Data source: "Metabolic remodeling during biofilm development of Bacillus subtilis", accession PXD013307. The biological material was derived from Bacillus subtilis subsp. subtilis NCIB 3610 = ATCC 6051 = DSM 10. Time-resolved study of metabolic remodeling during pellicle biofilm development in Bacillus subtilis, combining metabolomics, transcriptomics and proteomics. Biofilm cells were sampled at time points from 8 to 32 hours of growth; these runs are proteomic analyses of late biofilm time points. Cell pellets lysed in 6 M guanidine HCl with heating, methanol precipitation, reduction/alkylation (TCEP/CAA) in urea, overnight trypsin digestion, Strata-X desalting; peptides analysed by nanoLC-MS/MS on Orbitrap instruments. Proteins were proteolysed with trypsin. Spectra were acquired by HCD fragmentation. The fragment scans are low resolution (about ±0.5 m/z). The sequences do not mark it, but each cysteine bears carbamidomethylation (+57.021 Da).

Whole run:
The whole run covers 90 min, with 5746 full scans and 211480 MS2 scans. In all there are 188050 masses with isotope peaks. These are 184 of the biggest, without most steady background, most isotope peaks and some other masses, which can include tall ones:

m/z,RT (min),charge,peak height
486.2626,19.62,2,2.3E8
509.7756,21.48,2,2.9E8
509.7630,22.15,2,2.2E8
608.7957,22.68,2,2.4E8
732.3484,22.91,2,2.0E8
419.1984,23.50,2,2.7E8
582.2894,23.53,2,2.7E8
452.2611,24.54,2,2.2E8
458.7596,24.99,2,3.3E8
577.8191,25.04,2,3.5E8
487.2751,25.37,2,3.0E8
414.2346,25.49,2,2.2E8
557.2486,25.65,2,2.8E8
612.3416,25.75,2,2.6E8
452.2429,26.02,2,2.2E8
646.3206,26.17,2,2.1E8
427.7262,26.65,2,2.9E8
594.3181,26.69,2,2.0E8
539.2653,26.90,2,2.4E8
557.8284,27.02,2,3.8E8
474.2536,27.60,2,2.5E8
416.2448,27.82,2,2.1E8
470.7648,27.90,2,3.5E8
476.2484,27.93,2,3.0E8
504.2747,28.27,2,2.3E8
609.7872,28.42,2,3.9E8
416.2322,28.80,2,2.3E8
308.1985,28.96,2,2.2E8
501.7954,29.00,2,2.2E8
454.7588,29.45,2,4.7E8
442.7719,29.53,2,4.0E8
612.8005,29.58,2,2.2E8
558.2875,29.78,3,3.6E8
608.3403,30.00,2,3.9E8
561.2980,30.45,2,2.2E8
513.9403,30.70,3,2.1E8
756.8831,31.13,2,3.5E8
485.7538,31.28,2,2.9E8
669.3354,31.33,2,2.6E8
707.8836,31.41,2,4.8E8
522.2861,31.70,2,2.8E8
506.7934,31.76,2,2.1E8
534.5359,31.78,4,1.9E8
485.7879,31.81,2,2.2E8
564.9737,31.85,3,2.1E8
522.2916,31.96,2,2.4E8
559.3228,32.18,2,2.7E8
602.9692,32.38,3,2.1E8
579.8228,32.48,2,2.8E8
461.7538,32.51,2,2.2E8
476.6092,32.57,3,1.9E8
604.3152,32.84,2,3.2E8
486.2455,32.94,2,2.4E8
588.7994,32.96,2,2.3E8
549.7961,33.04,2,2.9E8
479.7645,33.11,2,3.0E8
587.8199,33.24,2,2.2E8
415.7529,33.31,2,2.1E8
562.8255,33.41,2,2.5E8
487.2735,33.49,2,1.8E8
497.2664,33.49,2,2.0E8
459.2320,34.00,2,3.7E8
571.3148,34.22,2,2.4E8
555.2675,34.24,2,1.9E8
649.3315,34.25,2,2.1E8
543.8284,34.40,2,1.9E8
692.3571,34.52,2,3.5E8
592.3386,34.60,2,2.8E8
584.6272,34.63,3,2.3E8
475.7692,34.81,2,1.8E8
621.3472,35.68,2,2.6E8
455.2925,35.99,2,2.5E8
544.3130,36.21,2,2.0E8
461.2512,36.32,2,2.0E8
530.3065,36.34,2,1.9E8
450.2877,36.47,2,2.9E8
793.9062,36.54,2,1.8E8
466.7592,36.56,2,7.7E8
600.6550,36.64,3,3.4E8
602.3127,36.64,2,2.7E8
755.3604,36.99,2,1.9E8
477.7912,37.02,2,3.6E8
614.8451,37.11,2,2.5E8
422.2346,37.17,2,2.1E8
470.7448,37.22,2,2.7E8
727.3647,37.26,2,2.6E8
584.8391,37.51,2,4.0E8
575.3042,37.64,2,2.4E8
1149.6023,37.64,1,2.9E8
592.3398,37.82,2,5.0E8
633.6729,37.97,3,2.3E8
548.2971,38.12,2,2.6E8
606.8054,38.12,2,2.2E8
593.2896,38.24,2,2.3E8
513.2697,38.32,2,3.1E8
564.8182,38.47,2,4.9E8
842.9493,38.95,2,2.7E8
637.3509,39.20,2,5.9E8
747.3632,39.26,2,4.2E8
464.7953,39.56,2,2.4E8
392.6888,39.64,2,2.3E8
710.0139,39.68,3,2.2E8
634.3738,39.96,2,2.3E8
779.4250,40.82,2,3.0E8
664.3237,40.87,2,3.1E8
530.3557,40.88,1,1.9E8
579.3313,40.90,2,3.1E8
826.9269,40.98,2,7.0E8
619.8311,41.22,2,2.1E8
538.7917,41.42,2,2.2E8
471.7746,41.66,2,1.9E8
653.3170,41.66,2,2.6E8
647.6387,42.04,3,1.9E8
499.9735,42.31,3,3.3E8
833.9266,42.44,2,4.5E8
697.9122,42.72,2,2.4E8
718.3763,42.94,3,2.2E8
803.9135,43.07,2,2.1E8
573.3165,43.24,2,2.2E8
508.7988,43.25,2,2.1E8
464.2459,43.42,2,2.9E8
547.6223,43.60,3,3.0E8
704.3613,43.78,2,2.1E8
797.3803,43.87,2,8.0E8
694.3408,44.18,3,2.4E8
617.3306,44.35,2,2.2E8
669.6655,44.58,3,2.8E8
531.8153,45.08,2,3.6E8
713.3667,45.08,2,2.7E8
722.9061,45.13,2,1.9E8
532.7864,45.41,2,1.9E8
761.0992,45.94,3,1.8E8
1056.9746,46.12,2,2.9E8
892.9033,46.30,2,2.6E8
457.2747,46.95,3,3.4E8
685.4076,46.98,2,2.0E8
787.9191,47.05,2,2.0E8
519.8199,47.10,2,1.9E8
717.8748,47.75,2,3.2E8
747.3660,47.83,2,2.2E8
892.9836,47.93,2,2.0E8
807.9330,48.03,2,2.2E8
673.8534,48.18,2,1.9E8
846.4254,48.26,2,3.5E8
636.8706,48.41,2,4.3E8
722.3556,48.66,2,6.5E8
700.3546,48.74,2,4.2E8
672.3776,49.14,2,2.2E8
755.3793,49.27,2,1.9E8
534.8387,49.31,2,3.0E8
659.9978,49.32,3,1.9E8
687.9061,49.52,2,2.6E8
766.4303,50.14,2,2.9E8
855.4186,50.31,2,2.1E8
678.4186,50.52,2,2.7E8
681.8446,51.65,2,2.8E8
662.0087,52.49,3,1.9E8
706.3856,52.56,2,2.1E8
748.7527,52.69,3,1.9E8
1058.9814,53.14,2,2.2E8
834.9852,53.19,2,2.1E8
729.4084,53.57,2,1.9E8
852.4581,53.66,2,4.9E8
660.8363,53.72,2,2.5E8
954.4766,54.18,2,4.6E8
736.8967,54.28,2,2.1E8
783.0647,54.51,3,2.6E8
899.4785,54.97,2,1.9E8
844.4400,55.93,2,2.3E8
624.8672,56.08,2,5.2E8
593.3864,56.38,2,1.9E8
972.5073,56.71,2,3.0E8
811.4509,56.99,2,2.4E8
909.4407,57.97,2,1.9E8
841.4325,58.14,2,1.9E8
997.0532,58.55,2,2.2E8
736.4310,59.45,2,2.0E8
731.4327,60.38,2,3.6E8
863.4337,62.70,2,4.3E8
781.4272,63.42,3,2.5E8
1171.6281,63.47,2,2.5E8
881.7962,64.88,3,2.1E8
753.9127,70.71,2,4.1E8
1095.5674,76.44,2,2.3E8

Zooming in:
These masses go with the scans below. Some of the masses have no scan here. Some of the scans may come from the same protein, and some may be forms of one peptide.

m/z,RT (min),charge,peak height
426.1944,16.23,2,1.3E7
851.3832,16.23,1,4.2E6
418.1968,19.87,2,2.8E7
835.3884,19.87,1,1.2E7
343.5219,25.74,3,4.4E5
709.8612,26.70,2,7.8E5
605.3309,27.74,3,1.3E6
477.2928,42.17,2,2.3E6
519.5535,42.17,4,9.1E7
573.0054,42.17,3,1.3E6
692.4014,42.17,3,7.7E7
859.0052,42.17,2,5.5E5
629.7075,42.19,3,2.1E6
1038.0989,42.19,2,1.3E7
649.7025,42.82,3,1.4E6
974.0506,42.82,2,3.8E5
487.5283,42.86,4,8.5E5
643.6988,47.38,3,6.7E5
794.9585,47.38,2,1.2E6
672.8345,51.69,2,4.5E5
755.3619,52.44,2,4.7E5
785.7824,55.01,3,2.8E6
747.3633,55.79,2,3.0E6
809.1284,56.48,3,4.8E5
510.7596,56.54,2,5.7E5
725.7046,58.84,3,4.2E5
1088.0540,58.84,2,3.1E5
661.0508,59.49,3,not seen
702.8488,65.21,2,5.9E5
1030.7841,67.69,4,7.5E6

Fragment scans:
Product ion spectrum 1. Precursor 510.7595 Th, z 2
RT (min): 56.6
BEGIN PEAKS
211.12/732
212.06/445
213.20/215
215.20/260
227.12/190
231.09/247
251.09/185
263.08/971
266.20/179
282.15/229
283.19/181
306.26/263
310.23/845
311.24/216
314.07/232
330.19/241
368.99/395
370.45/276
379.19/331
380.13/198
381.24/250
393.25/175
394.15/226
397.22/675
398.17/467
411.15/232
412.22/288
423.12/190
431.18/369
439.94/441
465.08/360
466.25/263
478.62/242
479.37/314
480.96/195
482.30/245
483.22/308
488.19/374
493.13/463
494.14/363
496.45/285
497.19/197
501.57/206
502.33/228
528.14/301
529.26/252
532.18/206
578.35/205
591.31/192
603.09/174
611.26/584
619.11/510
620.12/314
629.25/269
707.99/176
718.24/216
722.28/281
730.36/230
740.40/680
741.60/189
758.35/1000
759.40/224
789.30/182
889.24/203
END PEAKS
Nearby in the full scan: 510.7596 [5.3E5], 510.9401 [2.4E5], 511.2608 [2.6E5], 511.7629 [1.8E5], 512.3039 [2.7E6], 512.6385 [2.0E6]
Interpreted peaks: {"b7": 758.35, "y2": 263.08, "b3": 310.23, "b2": 211.12, "b4": 397.22, "b6-H2O": 611.26, "y4": 493.13, "b4-H2O": 379.19, "b5": 528.14, "b6": 629.25, "a7": 730.36, "a3": 282.15, "b7 13C": 759.40}
Peptide: PLVSMTEML (confident, 99%)

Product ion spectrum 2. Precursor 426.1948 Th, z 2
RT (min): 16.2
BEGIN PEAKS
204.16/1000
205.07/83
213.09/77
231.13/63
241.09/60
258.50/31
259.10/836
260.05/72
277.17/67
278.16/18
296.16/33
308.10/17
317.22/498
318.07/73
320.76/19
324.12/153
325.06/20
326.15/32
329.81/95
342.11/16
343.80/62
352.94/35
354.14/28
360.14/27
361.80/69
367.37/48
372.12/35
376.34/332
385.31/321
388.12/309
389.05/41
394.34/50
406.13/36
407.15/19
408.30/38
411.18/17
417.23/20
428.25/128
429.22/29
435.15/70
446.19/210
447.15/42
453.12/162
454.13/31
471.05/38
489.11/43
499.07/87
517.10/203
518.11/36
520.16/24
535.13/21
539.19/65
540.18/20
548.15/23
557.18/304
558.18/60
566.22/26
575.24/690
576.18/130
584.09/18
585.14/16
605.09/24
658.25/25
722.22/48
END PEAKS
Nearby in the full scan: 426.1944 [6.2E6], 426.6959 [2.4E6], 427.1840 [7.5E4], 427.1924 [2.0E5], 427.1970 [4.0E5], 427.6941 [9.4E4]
Interpreted peaks: {"y2": 204.16, "b2-H2O": 259.10, "y5": 575.24, "y3": 317.22, "b3-H2O": 388.12, "y4": 446.19, "b4-H2O": 517.10, "y5 13C": 576.18, "y4-H2O": 428.25, "b2": 277.17, "y4 13C": 447.15, "b3-H2O 13C": 389.05, "b4-H2O 13C": 518.11, "b3": 406.13, "b4": 535.13}
Peptide: EM(+15.99)EEIGK (confident, 99%)

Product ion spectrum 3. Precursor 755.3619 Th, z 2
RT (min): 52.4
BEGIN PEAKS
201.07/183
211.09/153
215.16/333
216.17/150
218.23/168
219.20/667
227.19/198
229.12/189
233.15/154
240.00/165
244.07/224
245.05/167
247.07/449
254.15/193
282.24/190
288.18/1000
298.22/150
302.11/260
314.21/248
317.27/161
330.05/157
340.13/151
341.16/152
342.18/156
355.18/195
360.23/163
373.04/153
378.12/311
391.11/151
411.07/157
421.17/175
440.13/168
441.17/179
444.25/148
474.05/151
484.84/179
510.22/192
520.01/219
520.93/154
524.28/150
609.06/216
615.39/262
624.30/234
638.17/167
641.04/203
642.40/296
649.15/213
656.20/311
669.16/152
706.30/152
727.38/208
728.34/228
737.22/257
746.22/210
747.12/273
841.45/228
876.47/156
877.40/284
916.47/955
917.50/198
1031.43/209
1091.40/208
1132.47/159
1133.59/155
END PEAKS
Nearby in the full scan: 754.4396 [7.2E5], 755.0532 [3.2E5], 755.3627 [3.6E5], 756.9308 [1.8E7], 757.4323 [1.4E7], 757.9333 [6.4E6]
Interpreted peaks: {"y8": 916.47, "a2": 219.20, "b2": 247.07, "b3": 378.12, "precursor-H2O^2": 746.22, "y9": 1031.43, "y8 13C": 917.50, "b2-H2O": 229.12, "y10": 1132.47, "y6": 706.30}
Peptide: M(+15.99)VMTDPIADMLTR (probable, 95%)

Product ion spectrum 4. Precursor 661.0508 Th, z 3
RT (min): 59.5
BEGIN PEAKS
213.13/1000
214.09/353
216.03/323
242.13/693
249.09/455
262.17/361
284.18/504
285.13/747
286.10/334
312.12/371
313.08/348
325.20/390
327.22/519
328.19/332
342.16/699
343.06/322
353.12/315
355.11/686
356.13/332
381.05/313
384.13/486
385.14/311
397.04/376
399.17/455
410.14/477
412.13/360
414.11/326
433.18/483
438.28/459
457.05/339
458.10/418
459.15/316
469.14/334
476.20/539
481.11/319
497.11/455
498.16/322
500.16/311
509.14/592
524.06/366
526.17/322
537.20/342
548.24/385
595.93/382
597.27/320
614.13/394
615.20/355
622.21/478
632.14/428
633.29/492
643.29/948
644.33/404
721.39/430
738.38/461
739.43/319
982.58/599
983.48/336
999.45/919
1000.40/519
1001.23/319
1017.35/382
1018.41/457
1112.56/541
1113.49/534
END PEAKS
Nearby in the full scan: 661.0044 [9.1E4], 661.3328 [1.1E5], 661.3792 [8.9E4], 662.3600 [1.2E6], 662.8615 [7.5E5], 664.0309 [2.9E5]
Interpreted peaks: {"b2": 213.13, "y10^2": 509.14, "y4": 476.20, "b3": 327.22, "b4": 384.13, "y12^2": 622.21, "b8": 738.38, "y2": 262.17, "b11^2": 526.17}
Peptide: VLNGLGIAIIST(-18.01)SQGVLTDK (unlikely, 35%); alternatively VLNGLGIAIISTS(-18.01)QGVLTDK (unlikely, 25%); alternatively VLNGLGIAIISTSQGVLT(-18.01)DK (unlikely, 10%); alternatively VLNGLGIAIIS(-18.01)TSQGVLTDK (unlikely, 10%)

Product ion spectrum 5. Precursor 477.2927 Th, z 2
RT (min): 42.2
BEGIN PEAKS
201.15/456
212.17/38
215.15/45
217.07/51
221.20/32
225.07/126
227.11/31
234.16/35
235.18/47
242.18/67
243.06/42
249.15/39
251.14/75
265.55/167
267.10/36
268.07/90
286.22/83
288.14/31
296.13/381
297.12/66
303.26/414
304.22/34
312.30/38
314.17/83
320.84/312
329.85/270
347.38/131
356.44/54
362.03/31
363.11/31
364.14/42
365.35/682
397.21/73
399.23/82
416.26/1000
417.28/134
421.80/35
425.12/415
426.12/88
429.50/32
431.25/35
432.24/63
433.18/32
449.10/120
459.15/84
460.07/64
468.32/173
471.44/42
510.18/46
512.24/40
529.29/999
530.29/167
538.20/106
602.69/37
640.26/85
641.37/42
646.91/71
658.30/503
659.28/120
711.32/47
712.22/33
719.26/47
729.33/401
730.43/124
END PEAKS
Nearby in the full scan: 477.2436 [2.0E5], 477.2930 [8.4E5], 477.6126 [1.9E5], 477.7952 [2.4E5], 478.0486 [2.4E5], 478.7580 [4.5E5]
Interpreted peaks: {"y3": 416.26, "y4": 529.29, "y6^2": 365.35, "y5": 658.30, "b4": 425.12, "y2": 303.26, "y6": 729.33, "b3": 296.13, "y5^2": 329.85, "precursor-H2O^2": 468.32, "y4 13C": 530.29, "y3 13C": 417.28, "b2": 225.07, "y6 13C": 730.43, "y5 13C": 659.28, "b5": 538.20, "a3": 268.07, "b4 13C": 426.12, "y2-NH3": 286.22, "y3-NH3": 399.23, "y6-H2O": 711.32, "a5": 510.18, "y4-NH3": 512.24}
Peptide: E(-18.01)IAEILKR (probable, 90%)

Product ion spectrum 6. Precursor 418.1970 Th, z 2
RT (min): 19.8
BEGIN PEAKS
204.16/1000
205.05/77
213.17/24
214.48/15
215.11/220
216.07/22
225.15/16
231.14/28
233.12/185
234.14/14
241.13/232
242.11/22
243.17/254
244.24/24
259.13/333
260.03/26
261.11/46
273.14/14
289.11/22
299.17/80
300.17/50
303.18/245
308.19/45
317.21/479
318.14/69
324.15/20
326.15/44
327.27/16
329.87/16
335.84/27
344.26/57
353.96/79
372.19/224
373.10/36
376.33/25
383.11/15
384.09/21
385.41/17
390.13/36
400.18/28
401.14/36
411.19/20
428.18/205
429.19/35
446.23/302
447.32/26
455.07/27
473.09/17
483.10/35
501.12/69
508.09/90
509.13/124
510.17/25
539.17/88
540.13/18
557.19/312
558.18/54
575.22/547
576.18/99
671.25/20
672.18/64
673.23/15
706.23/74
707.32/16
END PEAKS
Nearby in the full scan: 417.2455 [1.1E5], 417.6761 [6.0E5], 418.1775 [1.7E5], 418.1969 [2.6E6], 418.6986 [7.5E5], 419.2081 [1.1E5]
Against scan 2, the neutral mass is about 16.00 Da lighter. Recurring here: that scan's y2, y3, y4 and y5. Shifted by that mass: scan 2's b2 to 261.11, b3 to 390.13.
Interpreted peaks: {"y2": 204.16, "y5": 575.22, "y3": 317.21, "y4": 446.23, "b2-H2O": 243.17, "b3-H2O": 372.19, "y4-H2O": 428.18, "a2": 233.12, "y5 13C": 576.18, "y3-H2O": 299.17, "y6": 706.23, "b4-H2O": 501.12, "b2": 261.11, "b3": 390.13, "y4 13C": 447.32, "b6-H2O": 671.25, "y6 13C": 707.32}
Peptide: EMEEIGK (confident, 99%)

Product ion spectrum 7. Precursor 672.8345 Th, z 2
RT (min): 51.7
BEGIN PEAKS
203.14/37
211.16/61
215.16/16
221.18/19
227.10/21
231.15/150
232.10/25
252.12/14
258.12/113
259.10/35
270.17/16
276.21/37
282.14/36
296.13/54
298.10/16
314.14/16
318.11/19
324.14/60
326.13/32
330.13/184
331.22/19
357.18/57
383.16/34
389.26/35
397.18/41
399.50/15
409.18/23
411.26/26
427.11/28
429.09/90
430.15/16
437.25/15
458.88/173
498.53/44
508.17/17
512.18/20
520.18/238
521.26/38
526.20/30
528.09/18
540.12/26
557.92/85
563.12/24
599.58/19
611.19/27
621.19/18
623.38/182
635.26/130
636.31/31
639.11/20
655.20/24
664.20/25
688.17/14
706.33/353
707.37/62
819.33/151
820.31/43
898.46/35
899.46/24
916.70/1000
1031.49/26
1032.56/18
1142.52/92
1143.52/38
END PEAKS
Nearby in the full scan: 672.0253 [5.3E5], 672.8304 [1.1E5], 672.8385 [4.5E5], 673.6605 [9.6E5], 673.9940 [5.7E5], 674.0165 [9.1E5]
Against scan 3, the neutral mass is about 165.05 Da lighter. The peaks in common include scan 3's y6, y8 and y9.
Interpreted peaks: {"y8": 916.70, "y6": 706.33, "y4": 520.18, "y11^2": 623.38, "y8^2": 458.88, "y7": 819.33, "b2": 231.15, "y5": 635.26, "y2-H2O": 258.12, "a11": 1142.52, "b4": 429.09, "y10^2": 557.92, "y6 13C": 707.37, "b3-H2O": 296.13, "y7 13C": 820.31, "y4 13C": 521.26, "y2": 276.21, "a2": 203.14, "y8-H2O": 898.46, "y3": 389.26, "y5 13C": 636.31, "b5": 526.20, "b4-H2O": 411.26, "y9": 1031.49, "b6": 639.11, "y9 13C": 1032.56, "b4 13C": 430.15}
Peptide: VMT(-18.01)DPIADMLTR (probable, 90%)

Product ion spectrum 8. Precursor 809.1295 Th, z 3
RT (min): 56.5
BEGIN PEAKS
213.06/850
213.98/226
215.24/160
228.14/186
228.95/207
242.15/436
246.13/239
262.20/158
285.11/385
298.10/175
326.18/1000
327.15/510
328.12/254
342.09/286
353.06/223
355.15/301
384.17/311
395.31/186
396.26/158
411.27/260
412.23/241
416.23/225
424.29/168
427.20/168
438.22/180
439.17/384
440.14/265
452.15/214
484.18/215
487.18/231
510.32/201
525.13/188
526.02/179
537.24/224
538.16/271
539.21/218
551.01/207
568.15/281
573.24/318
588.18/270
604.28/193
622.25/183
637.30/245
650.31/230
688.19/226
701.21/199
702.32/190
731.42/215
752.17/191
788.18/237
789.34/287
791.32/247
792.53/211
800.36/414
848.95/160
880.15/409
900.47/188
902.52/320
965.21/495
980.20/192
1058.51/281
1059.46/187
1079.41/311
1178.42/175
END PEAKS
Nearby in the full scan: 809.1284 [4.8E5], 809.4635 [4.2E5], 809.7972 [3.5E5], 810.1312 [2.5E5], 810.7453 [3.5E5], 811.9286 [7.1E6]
Interpreted peaks: none made
Peptide: unknown

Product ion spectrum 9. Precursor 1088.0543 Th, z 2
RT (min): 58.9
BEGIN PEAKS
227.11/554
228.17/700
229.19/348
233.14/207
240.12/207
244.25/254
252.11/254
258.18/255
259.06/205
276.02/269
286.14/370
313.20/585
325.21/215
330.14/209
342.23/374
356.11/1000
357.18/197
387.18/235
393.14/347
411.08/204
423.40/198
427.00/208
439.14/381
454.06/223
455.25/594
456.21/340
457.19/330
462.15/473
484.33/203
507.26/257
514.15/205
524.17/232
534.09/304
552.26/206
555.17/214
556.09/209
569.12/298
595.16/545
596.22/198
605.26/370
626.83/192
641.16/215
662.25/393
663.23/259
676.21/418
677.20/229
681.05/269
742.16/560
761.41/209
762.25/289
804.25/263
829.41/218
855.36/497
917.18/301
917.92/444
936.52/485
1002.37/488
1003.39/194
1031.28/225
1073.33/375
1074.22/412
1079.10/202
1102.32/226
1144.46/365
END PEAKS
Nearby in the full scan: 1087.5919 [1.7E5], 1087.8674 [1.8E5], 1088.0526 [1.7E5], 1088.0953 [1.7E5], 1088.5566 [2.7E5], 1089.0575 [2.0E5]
Interpreted peaks: {"b2": 228.17, "y6": 676.21, "b4-NH3": 439.14, "b3": 342.23, "y5": 605.26, "y4": 534.09, "b5": 569.12, "y2": 276.02, "y7": 804.25, "y2-H2O": 258.18, "y3-H2O": 387.18, "y6 13C": 677.20, "y18^2": 1031.28, "b3-NH3": 325.21, "b5-NH3": 552.26, "precursor-H2O^2": 1079.10}
Peptide: NLNNLEFTQAILQAAEEEK (confident, 99%)

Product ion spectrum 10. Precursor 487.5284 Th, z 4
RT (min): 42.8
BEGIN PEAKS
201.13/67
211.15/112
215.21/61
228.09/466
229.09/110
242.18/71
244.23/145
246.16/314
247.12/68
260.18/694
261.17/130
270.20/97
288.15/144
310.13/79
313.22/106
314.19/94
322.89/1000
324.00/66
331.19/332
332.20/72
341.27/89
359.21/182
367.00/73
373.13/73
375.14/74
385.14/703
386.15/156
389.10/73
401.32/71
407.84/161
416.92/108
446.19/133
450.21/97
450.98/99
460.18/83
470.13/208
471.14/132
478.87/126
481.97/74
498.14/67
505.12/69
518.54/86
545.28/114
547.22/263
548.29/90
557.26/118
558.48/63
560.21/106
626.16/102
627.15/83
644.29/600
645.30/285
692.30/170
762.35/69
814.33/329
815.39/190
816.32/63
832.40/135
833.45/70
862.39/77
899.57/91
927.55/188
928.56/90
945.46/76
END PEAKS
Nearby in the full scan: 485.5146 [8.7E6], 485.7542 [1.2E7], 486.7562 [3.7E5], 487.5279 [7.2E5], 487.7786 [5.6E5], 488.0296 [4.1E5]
Interpreted peaks: {"y6^2": 322.89, "y2": 260.18, "y6": 644.29, "b3-H2O": 228.09, "y8": 814.33, "b3": 246.16, "y6 13C": 645.30, "y5": 547.22, "y8 13C": 815.39, "b4": 359.21, "y8^2": 407.84, "y4": 446.19, "y5 13C": 548.29, "b9^2 or y14^3": 460.18, "y3": 375.14, "y2-H2O": 242.18}
Peptide: STGLPLVLHGGTGIPTADIK (confident, 99%)

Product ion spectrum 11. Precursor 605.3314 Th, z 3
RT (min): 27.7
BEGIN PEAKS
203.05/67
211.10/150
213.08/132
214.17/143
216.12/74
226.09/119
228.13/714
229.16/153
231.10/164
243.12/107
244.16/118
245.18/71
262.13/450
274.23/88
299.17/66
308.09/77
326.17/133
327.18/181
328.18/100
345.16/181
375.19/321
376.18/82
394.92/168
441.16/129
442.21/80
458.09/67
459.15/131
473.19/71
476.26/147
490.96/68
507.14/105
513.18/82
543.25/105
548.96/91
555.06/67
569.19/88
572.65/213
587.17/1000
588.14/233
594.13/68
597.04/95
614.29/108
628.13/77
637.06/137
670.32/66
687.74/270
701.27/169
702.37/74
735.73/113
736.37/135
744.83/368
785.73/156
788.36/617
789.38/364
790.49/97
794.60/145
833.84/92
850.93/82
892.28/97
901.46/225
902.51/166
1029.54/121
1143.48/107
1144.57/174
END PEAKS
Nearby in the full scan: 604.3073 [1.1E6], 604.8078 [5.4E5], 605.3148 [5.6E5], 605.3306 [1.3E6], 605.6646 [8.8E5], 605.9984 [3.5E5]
Interpreted peaks: none made
Peptide: unidentified

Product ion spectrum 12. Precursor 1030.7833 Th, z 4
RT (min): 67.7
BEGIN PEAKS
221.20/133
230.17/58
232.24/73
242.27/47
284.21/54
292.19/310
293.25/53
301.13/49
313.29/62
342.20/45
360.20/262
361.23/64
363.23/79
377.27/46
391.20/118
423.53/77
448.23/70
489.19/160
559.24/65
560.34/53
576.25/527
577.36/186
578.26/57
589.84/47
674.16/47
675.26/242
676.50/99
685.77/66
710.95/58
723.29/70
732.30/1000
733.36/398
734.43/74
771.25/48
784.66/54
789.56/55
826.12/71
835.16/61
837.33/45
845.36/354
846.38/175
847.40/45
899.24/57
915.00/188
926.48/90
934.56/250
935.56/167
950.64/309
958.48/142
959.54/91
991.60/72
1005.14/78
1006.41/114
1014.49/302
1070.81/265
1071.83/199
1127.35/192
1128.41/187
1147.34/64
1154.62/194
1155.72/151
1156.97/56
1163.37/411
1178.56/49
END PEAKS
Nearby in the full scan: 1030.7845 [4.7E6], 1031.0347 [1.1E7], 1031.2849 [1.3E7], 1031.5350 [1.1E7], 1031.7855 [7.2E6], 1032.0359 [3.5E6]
Interpreted peaks: {"y8": 732.30, "y6 or b6": 576.25, "y8 13C": 733.36, "y9": 845.36, "b3": 292.19, "y20^2": 1014.49, "y21^2": 1070.81, "y4": 360.20, "b17^2": 934.56, "y7": 675.26, "y12": 1154.62, "y22^2": 1127.35, "y9 13C": 846.38, "y5": 489.19, "y12 13C": 1155.72, "y10": 958.48, "b2": 221.20, "b4": 391.20, "y10 13C": 959.54, "y2": 232.24, "b7": 723.29, "b5": 448.23, "y4 13C": 361.23, "b11": 1178.56, "y4-H2O": 342.20, "b8": 837.33}
Peptide: GYAVGQFNLNNLEFTQAILQAAEEEKSPVILGVSEGAGR (confident, 99%)

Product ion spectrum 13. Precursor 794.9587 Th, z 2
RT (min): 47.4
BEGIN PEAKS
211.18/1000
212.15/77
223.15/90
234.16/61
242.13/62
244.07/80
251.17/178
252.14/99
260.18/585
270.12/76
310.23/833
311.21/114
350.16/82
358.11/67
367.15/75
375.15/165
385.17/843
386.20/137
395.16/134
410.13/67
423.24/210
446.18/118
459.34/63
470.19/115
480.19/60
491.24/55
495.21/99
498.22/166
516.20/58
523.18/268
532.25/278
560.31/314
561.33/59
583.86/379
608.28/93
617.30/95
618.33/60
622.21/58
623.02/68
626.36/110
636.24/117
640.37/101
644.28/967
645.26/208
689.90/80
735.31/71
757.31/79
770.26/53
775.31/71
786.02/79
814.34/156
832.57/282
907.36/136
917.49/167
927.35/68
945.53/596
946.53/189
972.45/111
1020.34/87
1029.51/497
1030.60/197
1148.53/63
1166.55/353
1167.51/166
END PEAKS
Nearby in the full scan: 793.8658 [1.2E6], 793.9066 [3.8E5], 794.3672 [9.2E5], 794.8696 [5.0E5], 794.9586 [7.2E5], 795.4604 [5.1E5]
Compared with scan 10, the neutral mass is about 358.18 Da lighter. Shared peaks include that scan's y2, y3, y4, y6 and y8.
Interpreted peaks: {"b2": 211.18, "y6": 644.28, "b3": 310.23, "b10": 945.53, "y2": 260.18, "y11": 1029.51, "y12^2": 583.86, "y12": 1166.55, "b5": 560.31, "b9": 832.57, "a5": 532.25, "b4": 423.24, "y6 13C": 645.26, "y11 13C": 1030.60, "b10 13C": 946.53, "a10": 917.49, "y12 13C": 1167.51, "y3": 375.15, "y8": 814.34, "a4": 395.16, "y4": 446.18, "y10": 972.45, "y6-H2O": 626.36, "y13^2": 640.37, "b6": 617.30, "y14^2": 689.90, "precursor-H2O^2": 786.02, "b8": 775.31, "b10-H2O": 927.35, "y3-NH3": 358.11, "y12-H2O": 1148.53, "y2-H2O": 242.13, "b5 13C": 561.33}
Peptide: PLVLHGGTGIPTADIK (confident, 99%)

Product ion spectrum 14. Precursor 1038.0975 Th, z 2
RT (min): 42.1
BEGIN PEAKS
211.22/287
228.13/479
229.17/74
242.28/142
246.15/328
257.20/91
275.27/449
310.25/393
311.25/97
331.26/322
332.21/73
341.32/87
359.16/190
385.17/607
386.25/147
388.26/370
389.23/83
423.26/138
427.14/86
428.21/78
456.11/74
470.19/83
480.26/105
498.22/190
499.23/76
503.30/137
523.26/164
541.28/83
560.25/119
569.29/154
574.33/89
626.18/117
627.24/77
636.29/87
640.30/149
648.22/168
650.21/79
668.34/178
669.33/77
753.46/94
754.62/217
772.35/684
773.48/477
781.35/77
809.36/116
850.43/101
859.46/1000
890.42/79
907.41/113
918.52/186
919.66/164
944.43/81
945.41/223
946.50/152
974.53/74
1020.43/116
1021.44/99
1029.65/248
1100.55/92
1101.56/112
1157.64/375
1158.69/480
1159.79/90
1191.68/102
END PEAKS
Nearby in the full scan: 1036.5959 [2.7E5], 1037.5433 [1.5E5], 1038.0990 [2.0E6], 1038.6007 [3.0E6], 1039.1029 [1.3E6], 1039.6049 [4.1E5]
Against scan 10, the neutral mass is about 128.10 Da heavier. The peaks in common include that scan's b3 and b4. Shifted by that mass: scan 10's y2 to 388.26 (y3 here), y3 to 503.30 (y4 here), y4 to 574.33 (y5 here), y6 to 772.35 (y7 here).
Interpreted peaks: {"y17^2": 859.46, "y7": 772.35, "b3-H2O": 228.13, "y2": 275.27, "y12": 1157.64, "y3": 388.26, "b3": 246.15, "b4": 359.16, "b9": 918.52, "b7": 668.34, "b6": 569.29, "a7": 640.30, "y4": 503.30, "a8": 753.46, "y11": 1100.55, "y2-H2O": 257.20, "y5": 574.33, "y3 13C": 389.23, "a6": 541.28, "a9": 890.42, "b7 13C": 669.33, "b8": 781.35, "b5": 456.11}
Peptide: STGLPLVLHGGTGIPTADIKK (confident, 99%)

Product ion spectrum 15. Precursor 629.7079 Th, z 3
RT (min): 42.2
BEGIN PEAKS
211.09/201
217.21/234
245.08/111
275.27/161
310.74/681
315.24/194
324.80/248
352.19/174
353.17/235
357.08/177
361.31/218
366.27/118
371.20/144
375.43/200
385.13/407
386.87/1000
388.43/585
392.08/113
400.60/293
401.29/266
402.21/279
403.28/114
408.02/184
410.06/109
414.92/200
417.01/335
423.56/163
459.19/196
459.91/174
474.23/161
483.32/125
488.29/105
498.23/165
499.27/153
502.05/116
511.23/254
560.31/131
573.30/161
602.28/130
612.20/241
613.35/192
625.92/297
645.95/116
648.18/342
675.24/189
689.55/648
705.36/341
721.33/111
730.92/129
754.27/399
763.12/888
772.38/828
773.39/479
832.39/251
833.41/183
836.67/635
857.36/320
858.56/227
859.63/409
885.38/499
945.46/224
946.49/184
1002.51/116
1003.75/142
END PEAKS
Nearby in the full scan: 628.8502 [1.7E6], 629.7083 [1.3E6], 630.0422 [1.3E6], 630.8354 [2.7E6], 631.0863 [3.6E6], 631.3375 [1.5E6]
Compared with scan 14, the neutral mass is about 188.08 Da lighter. The two peak together, so the shorter may have broken off the longer in the ion source. Recurring here: that scan's y2, y3 and y7.
Interpreted peaks: {"y12^3 or y7^2": 386.87, "y7": 772.38, "y3": 388.43, "y8": 885.38, "y7 13C": 773.39, "y15^2": 754.27, "y13^2": 648.18, "b10": 945.46, "y6": 675.24, "y2": 275.27, "y3-NH3": 371.20, "b11^2": 502.05, "b11": 1002.51}
Peptide: GLPLVLHGGTGIPTADIKK (confident, 99%)

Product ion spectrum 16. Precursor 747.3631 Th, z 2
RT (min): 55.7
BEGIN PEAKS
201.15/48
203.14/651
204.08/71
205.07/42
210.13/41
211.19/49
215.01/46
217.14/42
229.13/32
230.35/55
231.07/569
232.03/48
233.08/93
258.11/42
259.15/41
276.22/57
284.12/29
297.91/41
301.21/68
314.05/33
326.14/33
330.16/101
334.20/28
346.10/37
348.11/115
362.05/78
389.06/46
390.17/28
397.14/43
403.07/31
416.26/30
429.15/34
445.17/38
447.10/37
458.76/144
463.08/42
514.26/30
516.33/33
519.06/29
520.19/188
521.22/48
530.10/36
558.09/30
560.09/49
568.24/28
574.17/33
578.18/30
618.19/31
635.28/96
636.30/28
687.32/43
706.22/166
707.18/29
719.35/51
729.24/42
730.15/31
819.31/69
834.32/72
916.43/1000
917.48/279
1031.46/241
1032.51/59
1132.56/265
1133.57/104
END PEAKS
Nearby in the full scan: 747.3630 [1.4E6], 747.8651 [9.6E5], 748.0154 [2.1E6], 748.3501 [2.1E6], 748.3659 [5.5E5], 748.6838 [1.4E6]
Against scan 3, this peptide measures about 16.00 Da lighter. Shared peaks include that scan's y6, y8, y9 and y10. Moved by the same mass: scan 3's b2 to 231.07, b3 to 362.05.
Interpreted peaks: {"y8": 916.43, "a2": 203.14, "b2": 231.07, "y8 13C": 917.48, "y10": 1132.56, "y9": 1031.46, "y4": 520.19, "y6": 706.22, "y8^2": 458.76, "y10 13C": 1133.57, "y5": 635.28, "b3": 362.05, "y7": 819.31, "y9 13C": 1032.51, "y2": 276.22, "b5-H2O": 560.09, "y4 13C": 521.22, "y3": 389.06, "y2-H2O": 258.11, "b4": 463.08, "b4-H2O": 445.17, "y5-NH3": 618.19, "b5": 578.18, "y6 13C": 707.18, "a3": 334.20, "y5 13C": 636.30}
Peptide: MVMTDPIADMLTR (confident, 99%)

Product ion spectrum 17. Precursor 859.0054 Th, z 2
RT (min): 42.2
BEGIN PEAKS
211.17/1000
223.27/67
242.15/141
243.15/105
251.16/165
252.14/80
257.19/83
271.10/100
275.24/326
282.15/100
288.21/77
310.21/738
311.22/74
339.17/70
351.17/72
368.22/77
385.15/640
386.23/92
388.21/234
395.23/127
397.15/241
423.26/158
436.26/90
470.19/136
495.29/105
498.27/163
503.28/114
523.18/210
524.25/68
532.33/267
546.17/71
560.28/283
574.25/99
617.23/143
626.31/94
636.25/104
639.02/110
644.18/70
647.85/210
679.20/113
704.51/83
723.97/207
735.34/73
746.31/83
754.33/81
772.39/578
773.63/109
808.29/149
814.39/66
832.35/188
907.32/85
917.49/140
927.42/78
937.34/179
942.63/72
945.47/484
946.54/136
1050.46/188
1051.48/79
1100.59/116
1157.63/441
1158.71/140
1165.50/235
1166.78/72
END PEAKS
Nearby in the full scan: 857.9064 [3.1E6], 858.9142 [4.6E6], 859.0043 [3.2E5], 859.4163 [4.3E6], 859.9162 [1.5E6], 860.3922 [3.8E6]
Relative to scan 13, this peptide measures about 128.09 Da heavier. Recurring here: that scan's b2, b3, b4, b5, b6, b9 and b10. Shifted by that mass: scan 13's y2 to 388.21 (y3 here), y3 to 503.28 (y4 here), y4 to 574.25 (y5 here), y6 to 772.39 (y7 here), y8 to 942.63 (y9 here).
Interpreted peaks: {"b2": 211.17, "b3": 310.21, "y7": 772.39, "b10": 945.47, "y12": 1157.63, "y2": 275.24, "b5": 560.28, "a5": 532.33, "y3": 388.21, "y13^2": 647.85, "b9": 832.35, "b4": 423.26, "b6": 617.23, "y12 13C": 1158.71, "a10": 917.49, "b10 13C": 946.54, "a4": 395.23, "y11": 1100.59, "y4": 503.28, "a3": 282.15, "y5": 574.25, "y14^2": 704.51, "y2-H2O": 257.19, "y7-H2O or y15^2": 754.33, "b10-H2O": 927.42, "y9": 942.63, "b9-H2O": 814.39}
Peptide: PLVLHGGTGIPTADIKK (confident, 99%)

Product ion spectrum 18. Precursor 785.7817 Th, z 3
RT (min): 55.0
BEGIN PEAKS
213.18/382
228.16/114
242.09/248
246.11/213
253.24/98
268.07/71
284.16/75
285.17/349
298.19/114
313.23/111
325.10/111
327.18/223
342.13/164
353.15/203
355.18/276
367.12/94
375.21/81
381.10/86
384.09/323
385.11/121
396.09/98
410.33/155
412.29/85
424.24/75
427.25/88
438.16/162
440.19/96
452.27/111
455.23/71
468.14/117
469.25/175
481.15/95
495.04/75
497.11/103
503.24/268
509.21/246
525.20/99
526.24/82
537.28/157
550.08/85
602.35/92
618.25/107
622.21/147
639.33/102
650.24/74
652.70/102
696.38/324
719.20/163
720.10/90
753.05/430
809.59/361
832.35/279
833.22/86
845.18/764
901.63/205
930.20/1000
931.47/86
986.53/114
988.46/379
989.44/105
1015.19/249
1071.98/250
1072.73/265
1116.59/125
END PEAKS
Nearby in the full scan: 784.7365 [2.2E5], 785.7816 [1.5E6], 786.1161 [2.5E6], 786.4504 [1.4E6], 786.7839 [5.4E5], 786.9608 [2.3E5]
Interpreted peaks: {"y18^2": 930.20, "y16^2": 845.18, "y14^2 or y22^3": 753.05, "b2": 213.18, "y9": 988.46, "y15^2": 809.59, "y13^2": 696.38, "b4": 384.09, "y7": 832.35, "y4": 503.24, "y21^2": 1071.98, "y20^2": 1015.19, "b3": 327.18, "y2": 246.11, "y17^2": 901.63, "a5": 469.25, "y6": 719.20, "b6-NH3": 537.28, "y10": 1116.59, "y19^2": 986.53, "y5": 618.25, "y9 13C": 989.44, "a7": 639.33, "y12^2": 652.70, "b4-NH3": 367.12, "y11^2": 602.35, "y6 13C": 720.10, "y7 13C": 833.22, "y8": 931.47, "y3": 375.21, "y9^2": 495.04, "b7-NH3": 650.24}
Peptide: VLNGLGIAIISTSQGVLTDKEAR (confident, 99%)

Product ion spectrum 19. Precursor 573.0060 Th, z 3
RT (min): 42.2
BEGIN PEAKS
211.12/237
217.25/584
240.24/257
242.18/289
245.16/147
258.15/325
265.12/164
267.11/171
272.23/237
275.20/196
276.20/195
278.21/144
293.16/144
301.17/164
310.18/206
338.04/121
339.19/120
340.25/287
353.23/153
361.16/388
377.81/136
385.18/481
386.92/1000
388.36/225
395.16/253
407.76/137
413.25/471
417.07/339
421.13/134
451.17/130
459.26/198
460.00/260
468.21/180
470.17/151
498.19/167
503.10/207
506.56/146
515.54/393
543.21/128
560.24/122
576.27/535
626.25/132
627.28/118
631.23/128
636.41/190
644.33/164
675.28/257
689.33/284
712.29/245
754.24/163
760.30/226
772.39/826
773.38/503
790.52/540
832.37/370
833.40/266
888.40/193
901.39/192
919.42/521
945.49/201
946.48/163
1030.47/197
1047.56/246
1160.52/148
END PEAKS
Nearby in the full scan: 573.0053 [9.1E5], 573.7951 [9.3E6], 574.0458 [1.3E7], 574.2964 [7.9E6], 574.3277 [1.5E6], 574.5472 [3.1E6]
The same neutral mass as scan 17, in a different charge state and at about the same time. The peaks in common include scan 17's b2, b3, b5, b9, b10, y2 and y7.
Interpreted peaks: {"y7^2 or y12^3": 386.92, "y7": 772.39, "y7 13C": 773.38, "b9": 832.37, "b9^2": 417.07, "y6": 675.28, "b2": 211.12, "y3 or b8^2": 388.36, "y4 or y15^3": 503.10, "b3": 310.18, "b10": 945.49, "y2": 275.20, "y15^2 or y7-H2O": 754.24, "y14^3": 470.17, "b9-H2O^2": 407.76, "b5": 560.24}
Peptide: PLVLHGGTGIPTADIKK (confident, 99%)

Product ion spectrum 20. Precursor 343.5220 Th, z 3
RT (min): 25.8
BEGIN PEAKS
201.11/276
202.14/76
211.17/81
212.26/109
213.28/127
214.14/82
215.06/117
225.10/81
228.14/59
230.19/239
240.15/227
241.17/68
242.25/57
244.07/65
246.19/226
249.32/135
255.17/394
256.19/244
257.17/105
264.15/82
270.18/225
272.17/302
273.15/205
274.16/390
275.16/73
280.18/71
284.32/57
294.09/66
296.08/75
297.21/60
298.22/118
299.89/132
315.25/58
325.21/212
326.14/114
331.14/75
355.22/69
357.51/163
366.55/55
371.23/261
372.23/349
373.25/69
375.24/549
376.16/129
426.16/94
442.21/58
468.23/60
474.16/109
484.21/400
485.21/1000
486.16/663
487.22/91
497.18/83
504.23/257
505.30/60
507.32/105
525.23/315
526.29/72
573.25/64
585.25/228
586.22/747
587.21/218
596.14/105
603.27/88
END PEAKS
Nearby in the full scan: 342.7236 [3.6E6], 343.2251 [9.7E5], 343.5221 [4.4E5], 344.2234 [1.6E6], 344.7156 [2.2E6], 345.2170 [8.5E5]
Interpreted peaks: none made
Peptide: unassigned

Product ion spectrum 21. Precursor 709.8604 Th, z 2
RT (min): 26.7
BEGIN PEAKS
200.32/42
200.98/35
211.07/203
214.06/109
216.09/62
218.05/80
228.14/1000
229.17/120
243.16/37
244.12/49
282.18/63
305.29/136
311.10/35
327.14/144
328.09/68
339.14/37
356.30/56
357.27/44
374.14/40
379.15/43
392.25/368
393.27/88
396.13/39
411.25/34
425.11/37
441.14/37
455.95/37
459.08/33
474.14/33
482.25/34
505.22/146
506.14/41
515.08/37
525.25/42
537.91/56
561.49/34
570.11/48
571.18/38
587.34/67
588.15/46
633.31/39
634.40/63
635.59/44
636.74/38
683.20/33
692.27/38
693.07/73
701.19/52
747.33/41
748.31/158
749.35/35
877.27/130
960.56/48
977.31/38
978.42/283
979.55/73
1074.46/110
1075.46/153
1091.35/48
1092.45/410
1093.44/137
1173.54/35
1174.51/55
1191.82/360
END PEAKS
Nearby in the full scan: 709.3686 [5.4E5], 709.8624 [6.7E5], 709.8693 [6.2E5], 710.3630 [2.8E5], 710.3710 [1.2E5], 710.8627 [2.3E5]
Interpreted peaks: {"b2": 228.14, "y10": 1092.45, "y4": 392.25, "y11": 1191.82, "y9": 978.42, "b2-NH3": 211.07, "y7": 748.31, "y10-NH3": 1075.46, "y5": 505.22, "b3": 327.14, "y10 13C": 1093.44, "y3": 305.29, "y8": 877.27, "y10-H2O": 1074.46, "y4 13C": 393.27, "y2": 218.05, "y9 13C": 979.55, "y6": 634.40, "y11-NH3": 1174.51, "y9-H2O": 960.56, "b5-NH3": 525.25, "y5 13C": 506.14, "y4-H2O": 374.14, "b4": 441.14, "y2-NH3": 200.98, "y7 13C": 749.35}
Peptide: INVNTENQ(+0.98)ISSAK (possible, 55%); alternatively INVNTEN(+0.98)QISSAK (possible, 40%)

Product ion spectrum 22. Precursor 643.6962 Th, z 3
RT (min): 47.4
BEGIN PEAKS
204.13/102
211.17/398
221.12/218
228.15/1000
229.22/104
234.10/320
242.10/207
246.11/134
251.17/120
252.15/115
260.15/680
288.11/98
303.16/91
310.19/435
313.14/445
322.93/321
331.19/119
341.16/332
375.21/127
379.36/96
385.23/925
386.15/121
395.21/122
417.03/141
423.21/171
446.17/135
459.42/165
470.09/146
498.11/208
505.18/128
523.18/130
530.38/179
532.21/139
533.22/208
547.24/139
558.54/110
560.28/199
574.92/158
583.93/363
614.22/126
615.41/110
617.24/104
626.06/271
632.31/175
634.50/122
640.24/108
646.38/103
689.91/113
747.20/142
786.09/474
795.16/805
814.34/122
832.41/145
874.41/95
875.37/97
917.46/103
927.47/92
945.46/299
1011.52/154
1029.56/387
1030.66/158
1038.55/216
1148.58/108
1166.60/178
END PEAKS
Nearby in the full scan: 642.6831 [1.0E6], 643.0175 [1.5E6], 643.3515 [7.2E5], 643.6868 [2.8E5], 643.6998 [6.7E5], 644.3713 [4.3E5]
Interpreted peaks: {"b3": 228.15, "y16^2": 795.16, "y2": 260.15, "y16-H2O^2": 786.09, "a4": 313.14, "y11": 1029.56, "y12^2": 583.93, "b4": 341.16, "y6^2": 322.93, "y12": 1166.60, "y12-H2O^2": 574.92, "y11 13C": 1030.66, "y5": 547.24, "y4": 446.17, "y3": 375.21, "y8": 814.34, "b14-H2O^2": 634.50, "y14^2": 689.91, "b12^2": 558.54, "y13^2": 640.24, "y7^2": 379.36}
Peptide: ST(-18.01)GLPLVLHGGTGIPTADIK (possible, 50%); alternatively S(-18.01)TGLPLVLHGGTGIPTADIK (unlikely, 35%)

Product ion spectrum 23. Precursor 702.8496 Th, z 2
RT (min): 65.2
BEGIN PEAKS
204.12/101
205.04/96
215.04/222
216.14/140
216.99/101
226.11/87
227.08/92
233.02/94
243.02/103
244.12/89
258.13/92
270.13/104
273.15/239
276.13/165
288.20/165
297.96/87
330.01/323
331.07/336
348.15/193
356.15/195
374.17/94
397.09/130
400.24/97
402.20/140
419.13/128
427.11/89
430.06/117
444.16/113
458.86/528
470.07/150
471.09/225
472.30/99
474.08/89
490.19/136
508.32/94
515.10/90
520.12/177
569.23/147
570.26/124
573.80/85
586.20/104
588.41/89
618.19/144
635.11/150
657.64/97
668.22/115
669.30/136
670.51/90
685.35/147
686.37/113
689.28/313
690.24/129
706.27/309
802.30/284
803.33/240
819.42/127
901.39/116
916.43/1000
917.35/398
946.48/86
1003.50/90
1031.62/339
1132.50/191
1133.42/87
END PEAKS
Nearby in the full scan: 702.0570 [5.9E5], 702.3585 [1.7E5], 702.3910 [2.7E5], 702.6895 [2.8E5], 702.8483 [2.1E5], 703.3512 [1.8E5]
Compared with scan 7, this peptide measures about 60.03 Da heavier. Shared peaks include scan 7's y2, y4, y5, y6, y7, y8, y8^2 and y9. Moved by the same mass: that scan's b5 to 586.20.
Interpreted peaks: {"y8": 916.43, "y8^2": 458.86, "y8 13C": 917.35, "y9": 1031.62, "y6-NH3": 689.28, "y6": 706.27, "b2": 273.15, "b4-H2O": 471.09, "b3-H2O": 356.15, "y10": 1132.50, "y4": 520.12, "y2": 276.13, "y5": 635.11, "y5-NH3": 618.19, "y6-NH3 13C": 690.24, "y7": 819.42, "b5": 586.20, "b3": 374.17, "y2-H2O": 258.13, "y10 13C": 1133.42}
Peptide: (+42.01)-VMTDPIADMLTR (confident, 99%)

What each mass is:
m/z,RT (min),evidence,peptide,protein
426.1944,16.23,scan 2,EM(+15.99)EEIGK,fbaA
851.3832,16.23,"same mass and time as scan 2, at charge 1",EM(+15.99)EEIGK,fbaA
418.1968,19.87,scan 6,EMEEIGK,fbaA
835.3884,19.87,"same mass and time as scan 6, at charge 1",EMEEIGK,fbaA
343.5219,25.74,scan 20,no label,-
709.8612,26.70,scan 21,INVNTENQ(+0.98)ISSAK (site uncertain),fbaA
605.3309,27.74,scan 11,no label,-
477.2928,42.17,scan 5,E(-18.01)IAEILKR,rpsH
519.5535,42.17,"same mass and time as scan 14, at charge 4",STGLPLVLHGGTGIPTADIKK,fbaA
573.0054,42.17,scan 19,PLVLHGGTGIPTADIKK,fbaA
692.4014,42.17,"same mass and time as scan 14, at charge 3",STGLPLVLHGGTGIPTADIKK,fbaA
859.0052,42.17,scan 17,PLVLHGGTGIPTADIKK,fbaA
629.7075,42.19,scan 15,GLPLVLHGGTGIPTADIKK,fbaA
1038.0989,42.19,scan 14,STGLPLVLHGGTGIPTADIKK,fbaA
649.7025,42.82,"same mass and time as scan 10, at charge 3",STGLPLVLHGGTGIPTADIK,fbaA
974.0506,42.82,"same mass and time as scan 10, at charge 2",STGLPLVLHGGTGIPTADIK,fbaA
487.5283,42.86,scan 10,STGLPLVLHGGTGIPTADIK,fbaA
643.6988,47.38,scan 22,ST(-18.01)GLPLVLHGGTGIPTADIK (site uncertain),fbaA
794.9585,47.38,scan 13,PLVLHGGTGIPTADIK,fbaA
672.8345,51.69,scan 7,VMT(-18.01)DPIADMLTR,rpsH
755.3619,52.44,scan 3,M(+15.99)VMTDPIADMLTR,rpsH
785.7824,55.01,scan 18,VLNGLGIAIISTSQGVLTDKEAR,rpsH
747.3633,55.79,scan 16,MVMTDPIADMLTR,rpsH
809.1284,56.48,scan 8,no label,-
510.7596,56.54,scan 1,PLVSMTEML,fbaA
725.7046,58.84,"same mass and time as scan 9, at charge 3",NLNNLEFTQAILQAAEEEK,fbaA
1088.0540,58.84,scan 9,NLNNLEFTQAILQAAEEEK,fbaA
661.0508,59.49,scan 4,VLNGLGIAIIST(-18.01)SQGVLTDK (only a guess),"rpsH, if the peptide is right"
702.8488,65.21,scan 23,(+42.01)-VMTDPIADMLTR,rpsH
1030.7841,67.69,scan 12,GYAVGQFNLNNLEFTQAILQAAEEEKSPVILGVSEGAGR,fbaA

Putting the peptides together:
- Scans 1, 2, 6, 9, 10, 12, 13, 14, 15, 17, 19, 21 and 22: 10 peptides of Probable fructose-bisphosphate aldolase (fbaA, P13243). These scans cover residues 2-10, 17-55, 194-221 and 230-242 of its 285 residues.
- Scans 3, 5, 7, 16, 18 and 23: 4 peptides of Small ribosomal subunit protein uS8 (rpsH, P12879). These scans cover residues 1-13, 35-42 and 97-119 of its 132 residues. Scan 4 may belong here too.